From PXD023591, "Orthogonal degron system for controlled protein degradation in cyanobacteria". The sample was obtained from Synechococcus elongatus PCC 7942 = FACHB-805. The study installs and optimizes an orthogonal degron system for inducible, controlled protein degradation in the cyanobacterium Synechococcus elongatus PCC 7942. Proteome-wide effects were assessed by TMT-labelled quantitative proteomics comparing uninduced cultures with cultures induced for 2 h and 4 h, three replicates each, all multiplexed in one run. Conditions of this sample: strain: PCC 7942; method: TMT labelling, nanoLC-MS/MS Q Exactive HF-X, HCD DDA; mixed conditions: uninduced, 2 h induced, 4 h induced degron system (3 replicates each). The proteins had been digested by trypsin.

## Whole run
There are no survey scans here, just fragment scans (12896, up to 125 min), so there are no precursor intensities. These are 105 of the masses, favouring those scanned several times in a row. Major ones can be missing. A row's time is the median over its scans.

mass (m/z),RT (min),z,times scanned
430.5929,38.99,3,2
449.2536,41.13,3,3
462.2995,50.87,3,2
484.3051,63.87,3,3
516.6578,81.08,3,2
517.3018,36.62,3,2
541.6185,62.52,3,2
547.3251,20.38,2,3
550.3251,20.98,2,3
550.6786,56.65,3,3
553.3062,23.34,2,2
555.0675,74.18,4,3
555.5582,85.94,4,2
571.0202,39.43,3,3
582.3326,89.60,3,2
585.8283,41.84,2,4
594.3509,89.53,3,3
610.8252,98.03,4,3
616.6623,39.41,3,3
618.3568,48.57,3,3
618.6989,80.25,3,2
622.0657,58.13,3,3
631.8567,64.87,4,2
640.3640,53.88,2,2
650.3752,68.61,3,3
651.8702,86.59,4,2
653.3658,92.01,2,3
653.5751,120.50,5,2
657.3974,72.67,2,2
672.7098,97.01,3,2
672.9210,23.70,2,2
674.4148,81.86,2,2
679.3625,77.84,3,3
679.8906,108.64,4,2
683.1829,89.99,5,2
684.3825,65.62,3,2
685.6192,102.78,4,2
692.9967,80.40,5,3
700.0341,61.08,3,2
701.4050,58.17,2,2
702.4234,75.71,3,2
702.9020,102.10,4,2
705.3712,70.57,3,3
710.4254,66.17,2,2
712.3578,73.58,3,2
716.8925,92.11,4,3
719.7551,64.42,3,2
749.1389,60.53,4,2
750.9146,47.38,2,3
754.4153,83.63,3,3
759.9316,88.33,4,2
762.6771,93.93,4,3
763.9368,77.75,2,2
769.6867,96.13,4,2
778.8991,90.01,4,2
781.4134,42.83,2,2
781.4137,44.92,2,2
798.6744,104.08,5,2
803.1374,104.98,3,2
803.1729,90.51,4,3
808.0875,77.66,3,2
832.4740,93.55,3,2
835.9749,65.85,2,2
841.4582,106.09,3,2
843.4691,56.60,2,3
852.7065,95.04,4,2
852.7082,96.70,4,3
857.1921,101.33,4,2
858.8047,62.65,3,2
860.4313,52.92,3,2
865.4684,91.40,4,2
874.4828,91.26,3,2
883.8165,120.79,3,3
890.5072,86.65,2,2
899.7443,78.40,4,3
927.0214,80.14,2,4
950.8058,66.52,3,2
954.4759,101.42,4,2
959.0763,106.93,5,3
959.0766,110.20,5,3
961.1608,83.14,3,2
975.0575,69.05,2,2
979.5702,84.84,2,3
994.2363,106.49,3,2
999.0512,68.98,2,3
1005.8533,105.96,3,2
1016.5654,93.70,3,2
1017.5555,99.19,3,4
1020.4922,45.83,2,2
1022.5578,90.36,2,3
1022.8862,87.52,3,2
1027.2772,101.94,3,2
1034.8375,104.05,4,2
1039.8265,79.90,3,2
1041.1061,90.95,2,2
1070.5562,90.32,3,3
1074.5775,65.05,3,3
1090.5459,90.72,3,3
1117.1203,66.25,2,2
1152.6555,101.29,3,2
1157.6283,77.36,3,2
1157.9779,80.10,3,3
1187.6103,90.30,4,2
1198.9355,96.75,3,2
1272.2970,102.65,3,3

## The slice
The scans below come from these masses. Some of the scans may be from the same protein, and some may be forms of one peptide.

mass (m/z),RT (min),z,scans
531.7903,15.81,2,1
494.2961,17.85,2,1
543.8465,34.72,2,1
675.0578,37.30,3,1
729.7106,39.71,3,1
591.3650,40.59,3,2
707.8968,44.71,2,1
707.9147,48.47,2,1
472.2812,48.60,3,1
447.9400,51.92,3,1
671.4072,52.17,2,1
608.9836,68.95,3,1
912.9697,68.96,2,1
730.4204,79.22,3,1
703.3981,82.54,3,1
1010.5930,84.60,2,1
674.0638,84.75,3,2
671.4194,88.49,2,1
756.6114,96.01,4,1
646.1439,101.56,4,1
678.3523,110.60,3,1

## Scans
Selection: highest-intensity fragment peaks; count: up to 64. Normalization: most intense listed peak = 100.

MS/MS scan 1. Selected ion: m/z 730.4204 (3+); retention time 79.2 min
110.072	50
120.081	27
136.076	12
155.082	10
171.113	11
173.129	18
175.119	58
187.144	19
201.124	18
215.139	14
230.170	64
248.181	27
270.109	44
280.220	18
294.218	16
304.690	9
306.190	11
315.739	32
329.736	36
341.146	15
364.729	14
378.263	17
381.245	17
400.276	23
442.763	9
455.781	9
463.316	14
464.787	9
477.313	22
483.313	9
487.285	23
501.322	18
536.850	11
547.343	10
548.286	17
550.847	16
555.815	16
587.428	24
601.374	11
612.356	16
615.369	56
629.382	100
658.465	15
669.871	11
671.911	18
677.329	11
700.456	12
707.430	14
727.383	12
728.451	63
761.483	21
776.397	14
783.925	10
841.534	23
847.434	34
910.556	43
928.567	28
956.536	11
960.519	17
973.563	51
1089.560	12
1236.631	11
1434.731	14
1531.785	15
Ions assigned:
175.119  y1
548.286  y4
677.329  y5
776.397  y6
847.434  y7
960.519  y8
1089.560  y9
1236.631  y10
1434.731  y12
1531.785  y13
587.428  b1
294.218  b1^2
658.465  b2
329.736  b2^2
378.263  b3^2
477.313  b5^2
550.847  b6^2
615.369  b7^2
671.911  b8^2
707.430  b9^2
120.081  imm. F
230.170  intact tag
Match: (+229.16)-K(+229.16)APPTFEIAVEMLER (0.99)
From: Single-stranded nucleic acid binding R3H (Synpcc7942_0625, Q31QL2)

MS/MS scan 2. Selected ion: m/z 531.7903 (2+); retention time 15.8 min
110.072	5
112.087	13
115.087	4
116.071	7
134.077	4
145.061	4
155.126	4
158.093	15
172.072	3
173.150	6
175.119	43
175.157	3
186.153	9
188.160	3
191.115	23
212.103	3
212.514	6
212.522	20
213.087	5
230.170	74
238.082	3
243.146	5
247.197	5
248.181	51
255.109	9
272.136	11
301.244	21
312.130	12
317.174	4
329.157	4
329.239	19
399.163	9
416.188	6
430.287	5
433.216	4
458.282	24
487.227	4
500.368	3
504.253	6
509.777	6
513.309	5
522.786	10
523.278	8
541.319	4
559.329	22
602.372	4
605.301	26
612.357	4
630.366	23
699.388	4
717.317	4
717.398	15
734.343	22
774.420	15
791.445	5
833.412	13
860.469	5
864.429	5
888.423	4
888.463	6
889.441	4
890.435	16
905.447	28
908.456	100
Ions assigned:
175.119  y1
433.216  y4
504.253  y5
605.301  y6
734.343  y7
329.239  b1
458.282  b2
559.329  b3
630.366  b4
717.398  b5
774.420  b6
888.463  b7
158.093  y1-NH3
272.136  y2-NH3
329.157  y3-NH3
416.188  y4-NH3
487.227  y5-NH3
717.317  y7-NH3
541.319  b3-H2O
612.357  b4-H2O
699.388  b5-H2O
301.244  a1
430.287  a2
602.372  a4
860.469  a7
522.786  precursor-H2O^2
523.278  precursor-NH3^2
112.087  imm. R-NH3
230.170  intact tag
Match: (+229.16)-VETASGNR (0.99)
From: Nucleotide-binding protein Synpcc7942_0865 (Synpcc7942_0865, Q31PX4)

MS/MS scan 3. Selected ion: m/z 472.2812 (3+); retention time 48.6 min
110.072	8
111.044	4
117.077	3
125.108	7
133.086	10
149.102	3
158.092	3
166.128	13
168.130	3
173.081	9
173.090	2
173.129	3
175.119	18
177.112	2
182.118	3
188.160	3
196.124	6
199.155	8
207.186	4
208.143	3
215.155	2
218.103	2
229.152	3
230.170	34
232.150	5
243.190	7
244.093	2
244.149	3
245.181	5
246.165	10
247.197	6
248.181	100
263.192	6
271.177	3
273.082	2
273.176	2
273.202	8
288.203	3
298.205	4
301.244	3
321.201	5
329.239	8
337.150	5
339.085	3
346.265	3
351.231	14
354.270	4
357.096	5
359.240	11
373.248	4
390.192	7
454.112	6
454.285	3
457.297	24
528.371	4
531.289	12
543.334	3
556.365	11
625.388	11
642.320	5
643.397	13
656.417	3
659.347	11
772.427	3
Ions assigned:
175.119  y1
288.203  y2
359.240  y3
531.289  y5
659.347  y6
772.427  y7
329.239  b1
457.297  b2
556.365  b3
643.397  b4
158.092  y1-NH3
271.177  y2-NH3
642.320  y6-NH3
625.388  b4-H2O
301.244  a1
528.371  a3
244.093  int GDA
230.170  intact tag
Match: (+229.16)-VQVSIQGDALR (0.99)
From: Nucleotide-binding protein Synpcc7942_0865 (Synpcc7942_0865, Q31PX4)

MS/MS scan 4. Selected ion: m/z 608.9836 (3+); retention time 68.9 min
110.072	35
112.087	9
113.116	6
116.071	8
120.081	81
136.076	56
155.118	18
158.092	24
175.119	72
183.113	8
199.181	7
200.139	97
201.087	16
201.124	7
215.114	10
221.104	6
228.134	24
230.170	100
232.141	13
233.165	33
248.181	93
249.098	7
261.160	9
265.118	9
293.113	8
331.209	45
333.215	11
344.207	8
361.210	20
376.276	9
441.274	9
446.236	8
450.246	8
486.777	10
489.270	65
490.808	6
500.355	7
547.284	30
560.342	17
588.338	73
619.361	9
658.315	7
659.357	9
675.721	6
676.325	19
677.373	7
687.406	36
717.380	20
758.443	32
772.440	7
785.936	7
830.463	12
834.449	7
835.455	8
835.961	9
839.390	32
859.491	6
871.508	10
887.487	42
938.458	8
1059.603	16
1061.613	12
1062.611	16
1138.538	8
Ions assigned:
175.119  y1
232.141  y2
331.209  y3
446.236  y4
547.284  y5
676.325  y6
839.390  y7
938.458  y8
1138.538  y10
361.210  b1
489.270  b2
588.338  b3
687.406  b4
758.443  b5
887.487  b6
158.092  y1-NH3
215.114  y2-NH3
658.315  y6-H2O
333.215  a1
560.342  a3
859.491  a6
200.139  int QV-CO
201.087  int AE
228.134  int QV
265.118  int YE-CO
293.113  int YE
112.087  imm. R-NH3
136.076  imm. Y
230.170  intact tag
Match: (+229.16)-MQVVAEVYETDVGR (0.99)
From: DevB (devB, Q8KPS8)

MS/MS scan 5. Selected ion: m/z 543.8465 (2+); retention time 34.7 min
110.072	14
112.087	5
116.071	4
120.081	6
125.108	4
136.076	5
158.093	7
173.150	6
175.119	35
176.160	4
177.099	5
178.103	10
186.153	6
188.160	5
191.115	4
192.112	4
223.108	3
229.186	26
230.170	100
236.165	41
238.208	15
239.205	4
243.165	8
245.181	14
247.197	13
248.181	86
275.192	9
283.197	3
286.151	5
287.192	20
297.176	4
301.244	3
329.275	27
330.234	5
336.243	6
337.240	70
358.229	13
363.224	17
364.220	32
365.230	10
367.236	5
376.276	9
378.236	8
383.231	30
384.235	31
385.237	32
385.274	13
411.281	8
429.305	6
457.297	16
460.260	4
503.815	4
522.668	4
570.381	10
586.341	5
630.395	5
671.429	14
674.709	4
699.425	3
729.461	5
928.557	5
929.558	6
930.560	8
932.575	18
Ions assigned:
175.119  y1
630.395  y5
729.461  y6
358.229  b1
457.297  b2
570.381  b3
671.429  b4
158.093  y1-NH3
286.151  y2-NH3
330.234  a1
429.305  a2
112.087  imm. R-NH3
230.170  intact tag
Match: (+229.16)-QVITLQR (0.90)
From: Nucleotide-binding protein Synpcc7942_0865 (Synpcc7942_0865, Q31PX4)

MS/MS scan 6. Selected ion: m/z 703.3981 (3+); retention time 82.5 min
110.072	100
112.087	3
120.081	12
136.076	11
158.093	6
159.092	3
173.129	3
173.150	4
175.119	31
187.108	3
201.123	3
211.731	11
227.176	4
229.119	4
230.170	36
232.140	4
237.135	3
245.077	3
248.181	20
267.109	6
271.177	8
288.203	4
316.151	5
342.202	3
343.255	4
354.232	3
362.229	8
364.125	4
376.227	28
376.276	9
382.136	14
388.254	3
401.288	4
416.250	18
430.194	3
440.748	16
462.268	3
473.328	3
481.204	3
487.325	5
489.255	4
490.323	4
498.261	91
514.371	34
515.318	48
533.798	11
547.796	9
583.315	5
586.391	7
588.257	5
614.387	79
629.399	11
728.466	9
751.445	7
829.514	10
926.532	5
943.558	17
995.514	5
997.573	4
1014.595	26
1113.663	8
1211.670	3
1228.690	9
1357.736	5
Ions assigned:
175.119  y1
288.203  y2
401.288  y3
514.371  y4
629.399  y5
728.466  y6
829.514  y7
943.558  y8
1014.595  y9
1113.663  y10
1228.690  y11
1357.736  y12
416.250  b1
515.318  b2
614.387  b3
751.445  b4
376.227  b4^2
440.748  b5^2
995.514  b6
498.261  b6^2
547.796  b7^2
583.315  b8^2
158.093  y1-NH3
271.177  y2-NH3
926.532  y8-NH3
997.573  y9-NH3
1211.670  y11-NH3
489.255  b6-H2O^2
388.254  a1
487.325  a2
586.391  a3
173.129  int TV-CO
201.123  int TV
227.176  int LL
229.119  int DL
237.135  int VH
245.077  int ED
267.109  int HE
316.151  int TVD
342.202  int DLL
364.125  int HED-H2O
382.136  int HED
430.194  int NTVD
481.204  int VHED
110.072  imm. H
112.087  imm. R-NH3
159.092  imm. W
230.170  intact tag
Match: (+229.16)-WVVHEDVANTVDLLLR (0.99)
From: Single-stranded nucleic acid binding R3H (Synpcc7942_0625, Q31QL2)

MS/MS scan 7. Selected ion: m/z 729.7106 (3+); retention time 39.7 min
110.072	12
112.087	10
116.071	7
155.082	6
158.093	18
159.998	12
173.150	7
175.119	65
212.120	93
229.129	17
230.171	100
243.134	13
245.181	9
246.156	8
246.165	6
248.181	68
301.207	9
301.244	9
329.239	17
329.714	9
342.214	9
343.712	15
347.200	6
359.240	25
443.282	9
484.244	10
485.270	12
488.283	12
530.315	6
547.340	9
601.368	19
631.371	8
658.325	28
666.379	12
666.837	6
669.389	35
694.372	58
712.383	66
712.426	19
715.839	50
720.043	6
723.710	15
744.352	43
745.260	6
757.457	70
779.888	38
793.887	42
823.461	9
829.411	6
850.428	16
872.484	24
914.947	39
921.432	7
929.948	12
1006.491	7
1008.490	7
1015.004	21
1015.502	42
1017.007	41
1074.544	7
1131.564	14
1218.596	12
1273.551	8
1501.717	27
Ions assigned:
175.119  y1
246.156  y2
359.240  y3
488.283  y4
601.368  y5
757.457  y7
872.484  y8
1074.544  y10
1131.564  y11
1218.596  y12
1501.717  y15
829.411  y16^2
929.948  y18^2
329.239  b1
443.282  b2
530.315  b3
343.712  b4^2
485.270  b7^2
658.325  b11^2
715.839  b12^2
744.352  b13^2
793.887  b14^2
850.428  b15^2
914.947  b16^2
158.093  y1-NH3
229.129  y2-NH3
342.214  y3-NH3
921.432  y18-NH3^2
669.389  b4-NH3
823.461  b6-NH3
301.244  a1
723.710  precursor-H2O^3
155.082  int PG
243.134  int IE
112.087  imm. R-NH3
230.171  intact tag
Match: (+229.16)-VNSRPGESGSDDGVIELAR (0.99)
From: DevB (devB, Q8KPS8)

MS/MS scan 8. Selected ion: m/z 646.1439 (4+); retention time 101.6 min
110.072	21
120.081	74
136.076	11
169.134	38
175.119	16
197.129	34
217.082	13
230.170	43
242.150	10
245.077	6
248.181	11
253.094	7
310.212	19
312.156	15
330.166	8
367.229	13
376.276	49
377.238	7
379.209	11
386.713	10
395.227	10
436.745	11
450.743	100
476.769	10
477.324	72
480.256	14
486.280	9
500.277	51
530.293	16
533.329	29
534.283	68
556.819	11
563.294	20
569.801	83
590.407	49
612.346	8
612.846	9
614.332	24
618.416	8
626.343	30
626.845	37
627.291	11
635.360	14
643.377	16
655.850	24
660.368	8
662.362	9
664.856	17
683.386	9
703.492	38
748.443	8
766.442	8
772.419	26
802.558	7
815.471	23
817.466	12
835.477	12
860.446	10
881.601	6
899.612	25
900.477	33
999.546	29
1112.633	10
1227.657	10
Ions assigned:
376.276  y1
477.324  y2
590.407  y3
703.492  y4
802.558  y5
899.612  y6
367.229  b1
530.293  b2
643.377  b3
772.419  b4
386.713  b4^2
900.477  b5
450.743  b5^2
999.546  b6
500.277  b6^2
1112.633  b7
556.819  b7^2
1227.657  b8
614.332  b8^2
664.856  b9^2
881.601  y6-H2O
618.416  y9-H2O^2
655.850  b9-H2O^2
169.134  int PV-CO
197.129  int PV
217.082  int DT
242.150  int LQ
310.212  int LPV
312.156  int IDT-H2O
330.166  int IDT
110.072  imm. H
136.076  imm. Y
230.170  intact tag
Match: (+229.16)-HYLEQVIDTLQLPVLLTK(+229.16) (0.99)
From: Single-stranded nucleic acid binding R3H (Synpcc7942_0625, Q31QL2)
Further peaks fit a co-eluting peptide: (+229.16)-EITLEHDALLVFDEVM(+15.99)TGFR [z=4] - y1 175.119, y3 379.209, y4 480.256, y5 627.291, b5 815.471

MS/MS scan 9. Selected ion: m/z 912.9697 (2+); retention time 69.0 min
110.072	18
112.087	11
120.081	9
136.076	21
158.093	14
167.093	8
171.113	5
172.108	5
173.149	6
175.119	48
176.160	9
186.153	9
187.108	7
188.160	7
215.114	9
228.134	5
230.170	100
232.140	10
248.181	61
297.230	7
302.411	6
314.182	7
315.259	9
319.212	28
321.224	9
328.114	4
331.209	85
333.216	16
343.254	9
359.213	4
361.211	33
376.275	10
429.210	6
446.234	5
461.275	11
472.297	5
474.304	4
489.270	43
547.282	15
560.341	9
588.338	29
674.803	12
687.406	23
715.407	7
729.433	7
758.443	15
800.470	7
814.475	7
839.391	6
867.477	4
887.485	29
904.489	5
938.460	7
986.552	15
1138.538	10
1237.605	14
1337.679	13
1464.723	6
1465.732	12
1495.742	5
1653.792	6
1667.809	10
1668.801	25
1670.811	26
The same neutral mass as scan 4, at another charge and at about the same time. Recurring here: that scan's y1, y2, y3, y4, y5, y7, y8 and y10.
Ions assigned:
175.119  y1
232.140  y2
331.209  y3
446.234  y4
547.282  y5
839.391  y7
938.460  y8
1138.538  y10
1237.605  y11
1464.723  y13
361.211  b1
489.270  b2
588.338  b3
687.406  b4
758.443  b5
887.485  b6
986.552  b7
158.093  y1-NH3
215.114  y2-NH3
314.182  y3-NH3
429.210  y4-NH3
333.216  a1
461.275  a2
560.341  a3
171.113  int VA
228.134  int QV
112.087  imm. R-NH3
136.076  imm. Y
230.170  intact tag
Match: (+229.16)-MQVVAEVYETDVGR (0.99)
From: DevB (devB, Q8KPS8)

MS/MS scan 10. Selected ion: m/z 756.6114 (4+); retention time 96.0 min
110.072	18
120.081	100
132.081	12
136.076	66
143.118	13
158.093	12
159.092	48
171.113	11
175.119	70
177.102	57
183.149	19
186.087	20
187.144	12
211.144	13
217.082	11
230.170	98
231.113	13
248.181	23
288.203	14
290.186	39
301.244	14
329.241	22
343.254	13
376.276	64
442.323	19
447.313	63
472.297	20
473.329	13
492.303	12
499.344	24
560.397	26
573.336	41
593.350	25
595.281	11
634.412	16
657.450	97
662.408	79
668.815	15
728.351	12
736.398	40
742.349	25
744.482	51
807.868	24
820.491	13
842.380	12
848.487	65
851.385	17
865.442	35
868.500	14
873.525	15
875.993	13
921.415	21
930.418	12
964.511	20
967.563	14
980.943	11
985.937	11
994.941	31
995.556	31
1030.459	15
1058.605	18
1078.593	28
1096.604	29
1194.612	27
Ions assigned:
175.119  y1
573.336  y5
736.398  y6
865.442  y7
964.511  y8
343.254  b1
472.297  b2
595.281  b8^2
668.815  b9^2
742.349  b10^2
807.868  b11^2
851.385  b12^2
930.418  b14^2
994.941  b15^2
1030.459  b16^2
158.093  y1-NH3
842.380  b12-H2O^2
921.415  b14-H2O^2
985.937  b15-H2O^2
120.081  imm. F
136.076  imm. Y
230.170  intact tag
Match: (+229.16)-IEDDTDRDFFMSASEAVEYGLIDR (0.99)
From: ATP-dependent Clp protease proteolytic subunit 1 (clpP1, P54415)
Further peaks fit a co-eluting peptide: (+229.16)-VIGYWFTIGQESPLAK(+229.16) [z=3] - y1 376.276, b2 442.323, y2 447.313, b3 499.344, y3 560.397, y4 657.450, b4 662.408, y5 744.482, b5 848.487, y6 873.525, b6 995.556, y8 1058.605, b7 1096.604

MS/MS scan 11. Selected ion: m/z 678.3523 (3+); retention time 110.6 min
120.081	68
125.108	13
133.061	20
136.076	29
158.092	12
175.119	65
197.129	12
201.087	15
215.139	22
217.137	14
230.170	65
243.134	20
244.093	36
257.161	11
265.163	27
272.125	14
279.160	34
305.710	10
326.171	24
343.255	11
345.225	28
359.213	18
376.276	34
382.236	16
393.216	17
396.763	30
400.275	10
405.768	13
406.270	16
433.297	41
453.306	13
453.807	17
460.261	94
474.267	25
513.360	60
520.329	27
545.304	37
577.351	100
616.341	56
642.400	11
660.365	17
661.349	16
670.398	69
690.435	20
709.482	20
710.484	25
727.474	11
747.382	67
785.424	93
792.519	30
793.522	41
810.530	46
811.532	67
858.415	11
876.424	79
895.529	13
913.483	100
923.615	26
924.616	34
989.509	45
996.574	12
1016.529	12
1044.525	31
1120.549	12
Ions assigned:
175.119  y1
345.225  y3
474.267  y4
545.304  y5
616.341  y6
747.382  y7
876.424  y8
989.509  y9
1120.549  y10
359.213  b1
460.261  b2
670.398  b4
785.424  b5
913.483  b6
1044.525  b7
158.092  y1-NH3
257.161  y2-NH3
858.415  y8-H2O
642.400  a4
1016.529  a7
201.087  int AE
215.139  int LE-CO
243.134  int LE
244.093  int DQ
272.125  int AAE
326.171  int PLD
230.170  intact tag
Match: (+229.16)-ETPLDQMLEMAAEAVR (0.90)
From: Uncharacterized protein (Synpcc7942_1928, Q31LW1)

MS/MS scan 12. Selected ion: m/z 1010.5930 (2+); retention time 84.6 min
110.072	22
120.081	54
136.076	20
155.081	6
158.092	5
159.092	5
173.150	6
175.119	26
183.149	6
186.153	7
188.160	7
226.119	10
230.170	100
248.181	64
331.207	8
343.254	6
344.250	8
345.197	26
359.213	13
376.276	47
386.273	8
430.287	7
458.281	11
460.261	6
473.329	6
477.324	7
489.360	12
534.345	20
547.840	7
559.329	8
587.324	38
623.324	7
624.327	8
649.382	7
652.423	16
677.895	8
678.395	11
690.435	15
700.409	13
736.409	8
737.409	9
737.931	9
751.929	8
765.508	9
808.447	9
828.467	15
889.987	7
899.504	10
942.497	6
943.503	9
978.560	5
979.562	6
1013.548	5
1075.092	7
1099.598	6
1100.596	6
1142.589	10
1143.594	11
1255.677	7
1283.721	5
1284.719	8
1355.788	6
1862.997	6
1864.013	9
Ions assigned:
376.276  y1
489.360  y2
652.423  y3
765.508  y4
345.197  b1
458.281  b2
587.324  b3
700.409  b4
828.467  b5
899.504  b6
1013.548  b7
1142.589  b8
1255.677  b9
430.287  a2
559.329  a3
136.076  imm. Y
230.170  intact tag
1143.594  b8 M+1
Match: (+229.16)-DIEIQANEILYIK(+229.16) (0.99)
From: ATP-dependent Clp protease proteolytic subunit 1 (clpP1, P54415)
Further peaks fit a co-eluting peptide: (+229.16)-ETYLALGVPGASVAEGVR [z=2] - y1 175.119, y3 331.207, b2 460.261, b3 623.324, b4 736.409, y10 942.497

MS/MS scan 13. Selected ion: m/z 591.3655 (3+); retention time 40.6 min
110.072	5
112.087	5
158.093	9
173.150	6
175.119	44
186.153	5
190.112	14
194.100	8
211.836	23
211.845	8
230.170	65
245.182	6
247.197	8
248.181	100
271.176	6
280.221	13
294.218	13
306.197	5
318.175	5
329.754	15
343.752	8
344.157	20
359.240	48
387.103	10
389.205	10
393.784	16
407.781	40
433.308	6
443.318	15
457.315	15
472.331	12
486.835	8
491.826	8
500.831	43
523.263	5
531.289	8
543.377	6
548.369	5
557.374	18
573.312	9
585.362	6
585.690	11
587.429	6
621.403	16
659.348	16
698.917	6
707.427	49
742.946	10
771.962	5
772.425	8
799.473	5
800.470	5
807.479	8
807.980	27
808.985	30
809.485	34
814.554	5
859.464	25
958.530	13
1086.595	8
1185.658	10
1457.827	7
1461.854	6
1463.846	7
Against scan 3, this peptide measures about 357.25 Da heavier. The peaks in common include scan 3's y1, y3, y5, y6 and y7. Moved by the same mass: scan 3's b2 to 814.554 (b3 here).
Ions assigned:
175.119  y1
359.240  y3
531.289  y5
659.348  y6
772.425  y7
859.464  y8
958.530  y9
1086.595  y10
1185.658  y11
587.429  b1
294.218  b1^2
343.752  b2^2
814.554  b3
407.781  b3^2
457.315  b4^2
500.831  b5^2
557.374  b6^2
621.403  b7^2
707.427  b9^2
742.946  b10^2
158.093  y1-NH3
271.176  y2-NH3
491.826  b5-H2O^2
548.369  b6-H2O^2
698.917  b9-NH3^2
585.362  precursor-H2O^3
585.690  precursor-NH3^3
112.087  imm. R-NH3
230.170  intact tag
Match: (+229.16)-K(+229.16)VQVSIQGDALR (0.99)
From: Nucleotide-binding protein Synpcc7942_0865 (Synpcc7942_0865, Q31PX4)

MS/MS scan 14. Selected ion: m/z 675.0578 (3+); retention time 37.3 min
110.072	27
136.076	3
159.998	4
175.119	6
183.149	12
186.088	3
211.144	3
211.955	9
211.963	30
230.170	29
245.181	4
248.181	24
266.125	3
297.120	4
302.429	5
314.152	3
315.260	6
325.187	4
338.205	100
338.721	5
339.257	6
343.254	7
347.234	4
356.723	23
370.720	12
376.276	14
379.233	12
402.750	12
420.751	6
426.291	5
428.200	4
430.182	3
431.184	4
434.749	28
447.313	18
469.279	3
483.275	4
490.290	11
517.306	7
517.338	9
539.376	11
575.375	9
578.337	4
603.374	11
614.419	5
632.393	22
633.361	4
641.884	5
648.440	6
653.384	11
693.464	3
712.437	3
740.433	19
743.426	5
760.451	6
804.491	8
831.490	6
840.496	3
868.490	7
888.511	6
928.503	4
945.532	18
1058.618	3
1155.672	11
Ions assigned:
376.276  y1
447.313  y2
575.375  y3
632.393  y4
760.451  y5
831.490  y6
888.511  y7
945.532  y8
1058.618  y9
1155.672  y10
578.337  y10^2
343.254  b1
490.290  b2
603.374  b3
740.433  b4
370.720  b4^2
868.490  b5
434.749  b5^2
483.275  b6^2
743.426  y5-NH3
928.503  y8-NH3
426.291  b2-CH4SO
539.376  b3-CH4SO
804.491  b5-CH4SO
315.260  a1
712.437  a4
840.496  a5
186.088  int GGA
325.187  int PLGG
110.072  imm. H
230.170  intact tag
Match: (+229.16)-IM(+15.99)IHQPLGGAQGQAK(+229.16) (0.99)
From: ATP-dependent Clp protease proteolytic subunit 1 (clpP1, P54415)

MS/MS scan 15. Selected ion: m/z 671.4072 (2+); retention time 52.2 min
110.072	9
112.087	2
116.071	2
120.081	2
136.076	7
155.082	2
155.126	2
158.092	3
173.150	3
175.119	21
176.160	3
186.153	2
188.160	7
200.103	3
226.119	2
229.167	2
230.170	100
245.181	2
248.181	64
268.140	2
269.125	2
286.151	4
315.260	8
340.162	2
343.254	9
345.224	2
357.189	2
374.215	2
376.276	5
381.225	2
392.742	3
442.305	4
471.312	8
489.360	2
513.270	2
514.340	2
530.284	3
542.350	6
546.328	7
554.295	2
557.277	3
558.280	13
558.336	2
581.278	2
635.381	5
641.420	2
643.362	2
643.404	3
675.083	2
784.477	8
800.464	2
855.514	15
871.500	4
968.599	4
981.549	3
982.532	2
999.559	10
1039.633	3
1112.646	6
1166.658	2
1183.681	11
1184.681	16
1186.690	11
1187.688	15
Ions assigned:
175.119  y1
374.215  y3
558.336  y5
800.464  y7
871.500  y8
999.559  y9
343.254  b1
471.312  b2
542.350  b3
784.477  b5
855.514  b6
968.599  b7
1039.633  b8
158.092  y1-NH3
286.151  y2-NH3
357.189  y3-NH3
981.549  y9-H2O
982.532  y9-NH3
315.260  a1
112.087  imm. R-NH3
230.170  intact tag
Match: (+229.16)-IQAELAIAQR (0.99)
From: DevB (devB, Q8KPS8)

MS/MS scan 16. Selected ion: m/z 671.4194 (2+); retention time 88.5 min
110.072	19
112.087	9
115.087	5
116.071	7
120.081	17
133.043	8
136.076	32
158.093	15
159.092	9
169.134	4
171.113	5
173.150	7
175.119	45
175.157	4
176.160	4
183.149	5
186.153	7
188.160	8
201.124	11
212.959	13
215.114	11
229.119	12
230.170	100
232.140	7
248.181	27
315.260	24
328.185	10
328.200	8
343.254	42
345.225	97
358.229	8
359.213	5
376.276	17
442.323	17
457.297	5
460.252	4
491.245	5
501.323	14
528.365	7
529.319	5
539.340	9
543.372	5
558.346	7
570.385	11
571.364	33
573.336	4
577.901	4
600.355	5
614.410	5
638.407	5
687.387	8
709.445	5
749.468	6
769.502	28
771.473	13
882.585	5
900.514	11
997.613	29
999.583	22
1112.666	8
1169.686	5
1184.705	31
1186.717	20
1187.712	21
Ions assigned:
175.119  y1
232.140  y2
345.225  y3
460.252  y4
573.336  y5
771.473  y7
900.514  y8
999.583  y9
343.254  b1
442.323  b2
571.364  b3
769.502  b5
882.585  b6
997.613  b7
158.093  y1-NH3
215.114  y2-NH3
328.200  y3-NH3
315.260  a1
543.372  a3
171.113  int LG
201.124  int VE-CO
229.119  int VE
328.185  int VEV
112.087  imm. R-NH3
230.170  intact tag
Match: (+229.16)-LVEVVLDLGR (0.99)
From: Single-stranded nucleic acid binding R3H (Synpcc7942_0625, Q31QL2)

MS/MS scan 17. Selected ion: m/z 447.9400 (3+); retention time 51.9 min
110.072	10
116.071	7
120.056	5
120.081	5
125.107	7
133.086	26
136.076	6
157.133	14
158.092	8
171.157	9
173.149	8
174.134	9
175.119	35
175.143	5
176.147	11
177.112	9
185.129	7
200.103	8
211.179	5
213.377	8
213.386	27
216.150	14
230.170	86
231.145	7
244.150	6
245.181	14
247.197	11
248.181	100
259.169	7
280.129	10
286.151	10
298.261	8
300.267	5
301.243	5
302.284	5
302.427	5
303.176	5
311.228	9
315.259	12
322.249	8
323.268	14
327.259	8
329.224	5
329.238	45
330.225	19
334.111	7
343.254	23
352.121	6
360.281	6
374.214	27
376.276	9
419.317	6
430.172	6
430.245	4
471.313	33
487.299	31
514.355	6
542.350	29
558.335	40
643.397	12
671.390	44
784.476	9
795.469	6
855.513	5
The same neutral mass as scan 15, in a different charge state and at about the same time. Shared peaks include scan 15's b1, b2, b3, b5, b6, y1, y3 and y5.
Ions assigned:
175.119  y1
303.176  y2
374.214  y3
487.299  y4
244.150  y4^2
558.335  y5
343.254  b1
471.313  b2
542.350  b3
671.390  b4
784.476  b5
855.513  b6
158.092  y1-NH3
286.151  y2-NH3
315.259  a1
514.355  a3
643.397  a4
230.170  intact tag
Match: (+229.16)-IQAELAIAQR (0.99)
From: DevB (devB, Q8KPS8)

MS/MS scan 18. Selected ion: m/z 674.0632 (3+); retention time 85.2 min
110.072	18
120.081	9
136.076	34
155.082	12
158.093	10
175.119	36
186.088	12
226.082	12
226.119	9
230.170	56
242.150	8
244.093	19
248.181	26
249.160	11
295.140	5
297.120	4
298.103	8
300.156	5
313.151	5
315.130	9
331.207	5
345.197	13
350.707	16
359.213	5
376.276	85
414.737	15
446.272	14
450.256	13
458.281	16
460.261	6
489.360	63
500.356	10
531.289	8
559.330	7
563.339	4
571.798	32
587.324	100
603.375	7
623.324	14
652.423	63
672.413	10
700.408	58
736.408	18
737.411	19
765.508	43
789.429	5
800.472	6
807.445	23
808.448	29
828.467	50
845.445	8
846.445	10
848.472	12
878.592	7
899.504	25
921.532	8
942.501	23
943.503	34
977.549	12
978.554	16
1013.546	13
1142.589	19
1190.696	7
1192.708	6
Same neutral mass as scan 12, in a different charge state. Shared peaks include that scan's b5, b6, b7, b8, y1, y2, y3 and y4.
Ions assigned:
376.276  y1
489.360  y2
652.423  y3
765.508  y4
878.592  y5
1192.708  y8
345.197  b1
458.281  b2
587.324  b3
700.408  b4
828.467  b5
899.504  b6
1013.546  b7
1142.589  b8
559.330  a3
672.413  a4
800.472  a5
158.093  int AN-CO
186.088  int AN
226.082  int NE-H2O
242.150  int IQ
244.093  int NE
297.120  int ANE-H2O
315.130  int ANE
136.076  imm. Y
230.170  intact tag
Match: (+229.16)-DIEIQANEILYIK(+229.16) (0.99)
From: ATP-dependent Clp protease proteolytic subunit 1 (clpP1, P54415)
Further peaks fit a co-eluting peptide: (+229.16)-ETYLALGVPGASVAEGVR [z=3] - y1 175.119, y3 331.207, b2 460.261, y5 531.289, b3 623.324, b4 736.408, b5 807.445, y9 845.445, y10 942.501, b7 977.549

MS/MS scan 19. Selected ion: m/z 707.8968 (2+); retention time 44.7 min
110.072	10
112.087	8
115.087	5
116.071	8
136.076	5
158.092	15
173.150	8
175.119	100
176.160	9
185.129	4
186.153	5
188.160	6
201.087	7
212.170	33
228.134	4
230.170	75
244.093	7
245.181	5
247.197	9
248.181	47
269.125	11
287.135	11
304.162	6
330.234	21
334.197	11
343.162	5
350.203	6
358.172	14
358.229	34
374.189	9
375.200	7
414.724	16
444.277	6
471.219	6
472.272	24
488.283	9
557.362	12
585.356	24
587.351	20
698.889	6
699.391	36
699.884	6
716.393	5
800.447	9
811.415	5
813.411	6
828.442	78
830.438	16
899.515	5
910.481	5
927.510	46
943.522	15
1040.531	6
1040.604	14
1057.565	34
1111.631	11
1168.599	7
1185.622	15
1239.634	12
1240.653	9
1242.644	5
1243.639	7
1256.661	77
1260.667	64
Ions assigned:
175.119  y1
304.162  y2
375.200  y3
488.283  y4
587.351  y5
716.393  y6
830.438  y7
943.522  y8
1057.565  y9
358.229  b1
472.272  b2
585.356  b3
828.442  b5
927.510  b6
1040.604  b7
1111.631  b8
158.092  y1-NH3
287.135  y2-NH3
358.172  y3-NH3
813.411  y7-NH3
1040.531  y9-NH3
811.415  b5-NH3
910.481  b6-NH3
330.234  a1
444.277  a2
557.362  a3
800.447  a5
899.515  a6
698.889  precursor-H2O^2
185.129  int LA
201.087  int AE
228.134  int NL
244.093  int NE
343.162  int NEV
471.219  int NLNE
112.087  imm. R-NH3
230.170  intact tag
Match: (+229.16)-QNLNEVLAER (0.99)
From: ATP-dependent Clp protease proteolytic subunit 1 (clpP1, P54415)

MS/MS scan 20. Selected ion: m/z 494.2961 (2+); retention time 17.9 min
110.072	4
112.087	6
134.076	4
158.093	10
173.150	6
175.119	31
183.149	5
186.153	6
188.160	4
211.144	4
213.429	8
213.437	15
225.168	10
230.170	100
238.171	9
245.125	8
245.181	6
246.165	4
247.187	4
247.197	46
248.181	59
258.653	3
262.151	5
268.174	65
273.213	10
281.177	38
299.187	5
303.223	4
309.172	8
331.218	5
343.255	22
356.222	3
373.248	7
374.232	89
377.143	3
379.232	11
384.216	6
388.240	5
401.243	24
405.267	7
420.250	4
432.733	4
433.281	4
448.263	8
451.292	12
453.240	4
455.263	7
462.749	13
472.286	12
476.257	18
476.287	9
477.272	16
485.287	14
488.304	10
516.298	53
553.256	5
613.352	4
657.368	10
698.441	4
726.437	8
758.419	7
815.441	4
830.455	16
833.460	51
Ions assigned:
175.119  y1
262.151  y2
472.286  y4
657.368  y6
331.218  b1
388.240  b2
516.298  b3
613.352  b4
726.437  b5
158.093  y1-NH3
245.125  y2-NH3
455.263  y4-NH3
303.223  a1
488.304  a3
698.441  a5
485.287  precursor-H2O^2
112.087  imm. R-NH3
230.170  intact tag
Match: (+229.16)-TGQPLSR (0.99)
From: ATP-dependent Clp protease proteolytic subunit 1 (clpP1, P54415)

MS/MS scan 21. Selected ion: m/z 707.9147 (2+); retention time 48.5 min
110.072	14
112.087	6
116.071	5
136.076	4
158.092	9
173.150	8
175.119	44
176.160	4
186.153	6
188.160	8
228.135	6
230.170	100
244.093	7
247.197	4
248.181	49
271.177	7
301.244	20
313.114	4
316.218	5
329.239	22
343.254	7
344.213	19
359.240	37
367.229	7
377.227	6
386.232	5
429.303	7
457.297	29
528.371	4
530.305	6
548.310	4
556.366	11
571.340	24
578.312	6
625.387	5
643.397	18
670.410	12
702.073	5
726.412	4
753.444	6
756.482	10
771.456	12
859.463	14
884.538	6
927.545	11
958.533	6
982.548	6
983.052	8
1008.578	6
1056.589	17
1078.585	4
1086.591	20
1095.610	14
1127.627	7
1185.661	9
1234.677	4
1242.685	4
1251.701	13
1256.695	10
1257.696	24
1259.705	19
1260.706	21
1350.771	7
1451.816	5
Same neutral mass as scan 3, at another charge and at about the same time. Shared peaks include scan 3's b1, b2, b3, b4, y1 and y3.
Ions assigned:
175.119  y1
359.240  y3
859.463  y8
958.533  y9
1086.591  y10
329.239  b1
457.297  b2
556.366  b3
643.397  b4
756.482  b5
884.538  b6
1056.589  b8
1127.627  b9
158.092  y1-NH3
271.177  y2-NH3
625.387  b4-H2O
301.244  a1
429.303  a2
528.371  a3
244.093  int GDA
112.087  imm. R-NH3
230.170  intact tag
Match: (+229.16)-VQVSIQGDALR (0.99)
From: Nucleotide-binding protein Synpcc7942_0865 (Synpcc7942_0865, Q31PX4)
Further peaks fit a co-eluting peptide: (+229.16)-NINVTVGVSGTGGGFK(+229.16)R [z=3] - b3 571.340, b4 670.410, b5 771.456, b7 927.545, y8 1008.578, y9 1095.610, y11 1251.701, y12 1350.771, y13 1451.816

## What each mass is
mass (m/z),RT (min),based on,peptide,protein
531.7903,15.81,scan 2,(+229.16)-VETASGNR,Synpcc7942_0865
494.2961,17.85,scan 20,(+229.16)-TGQPLSR,clpP1
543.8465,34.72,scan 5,(+229.16)-QVITLQR,Synpcc7942_0865
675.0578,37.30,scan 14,(+229.16)-IM(+15.99)IHQPLGGAQGQAK(+229.16),clpP1
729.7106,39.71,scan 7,(+229.16)-VNSRPGESGSDDGVIELAR,devB
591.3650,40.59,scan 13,(+229.16)-K(+229.16)VQVSIQGDALR,Synpcc7942_0865
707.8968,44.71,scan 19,(+229.16)-QNLNEVLAER,clpP1
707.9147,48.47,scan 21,(+229.16)-VQVSIQGDALR,Synpcc7942_0865
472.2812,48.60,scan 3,(+229.16)-VQVSIQGDALR,Synpcc7942_0865
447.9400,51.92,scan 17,(+229.16)-IQAELAIAQR,devB
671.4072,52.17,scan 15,(+229.16)-IQAELAIAQR,devB
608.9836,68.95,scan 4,(+229.16)-MQVVAEVYETDVGR,devB
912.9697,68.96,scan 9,(+229.16)-MQVVAEVYETDVGR,devB
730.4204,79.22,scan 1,(+229.16)-K(+229.16)APPTFEIAVEMLER,Single-stranded nucleic acid binding R3H (Q31QL2)
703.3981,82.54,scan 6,(+229.16)-WVVHEDVANTVDLLLR,Single-stranded nucleic acid binding R3H (Q31QL2)
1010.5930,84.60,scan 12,(+229.16)-DIEIQANEILYIK(+229.16),clpP1
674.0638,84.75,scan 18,(+229.16)-DIEIQANEILYIK(+229.16),clpP1
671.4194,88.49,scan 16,(+229.16)-LVEVVLDLGR,Single-stranded nucleic acid binding R3H (Q31QL2)
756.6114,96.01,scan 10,(+229.16)-IEDDTDRDFFMSASEAVEYGLIDR,clpP1
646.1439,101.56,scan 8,(+229.16)-HYLEQVIDTLQLPVLLTK(+229.16),Single-stranded nucleic acid binding R3H (Q31QL2)
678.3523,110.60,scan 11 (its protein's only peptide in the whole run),(+229.16)-ETPLDQMLEMAAEAVR,Uncharacterized protein (Q31LW1) (rests on one peptide)

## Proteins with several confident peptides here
- Scans 1, 6, 8 and 16: 4 peptides of Single-stranded nucleic acid binding R3H (Synpcc7942_0625, Q31QL2). These scans cover residues 50-59, 296-310, 313-328 and 434-451 of its 588 residues.
- Scans 2, 3, 5, 13 and 21: 4 peptides of Nucleotide-binding protein Synpcc7942_0865 (Synpcc7942_0865, Q31PX4). These scans cover residues 85-92, 95-101 and 121-132 of its 163 residues.
- Scans 4, 7, 9, 15 and 17: 3 peptides of DevB (devB, Q8KPS8). These scans cover residues 156-165, 253-271 and 275-288 of its 369 residues.
- Scans 10, 12, 14, 18, 19 and 20: 5 peptides of ATP-dependent Clp protease proteolytic subunit 1 (clpP1, P54415). These scans cover residues 118-186 of its 197 residues.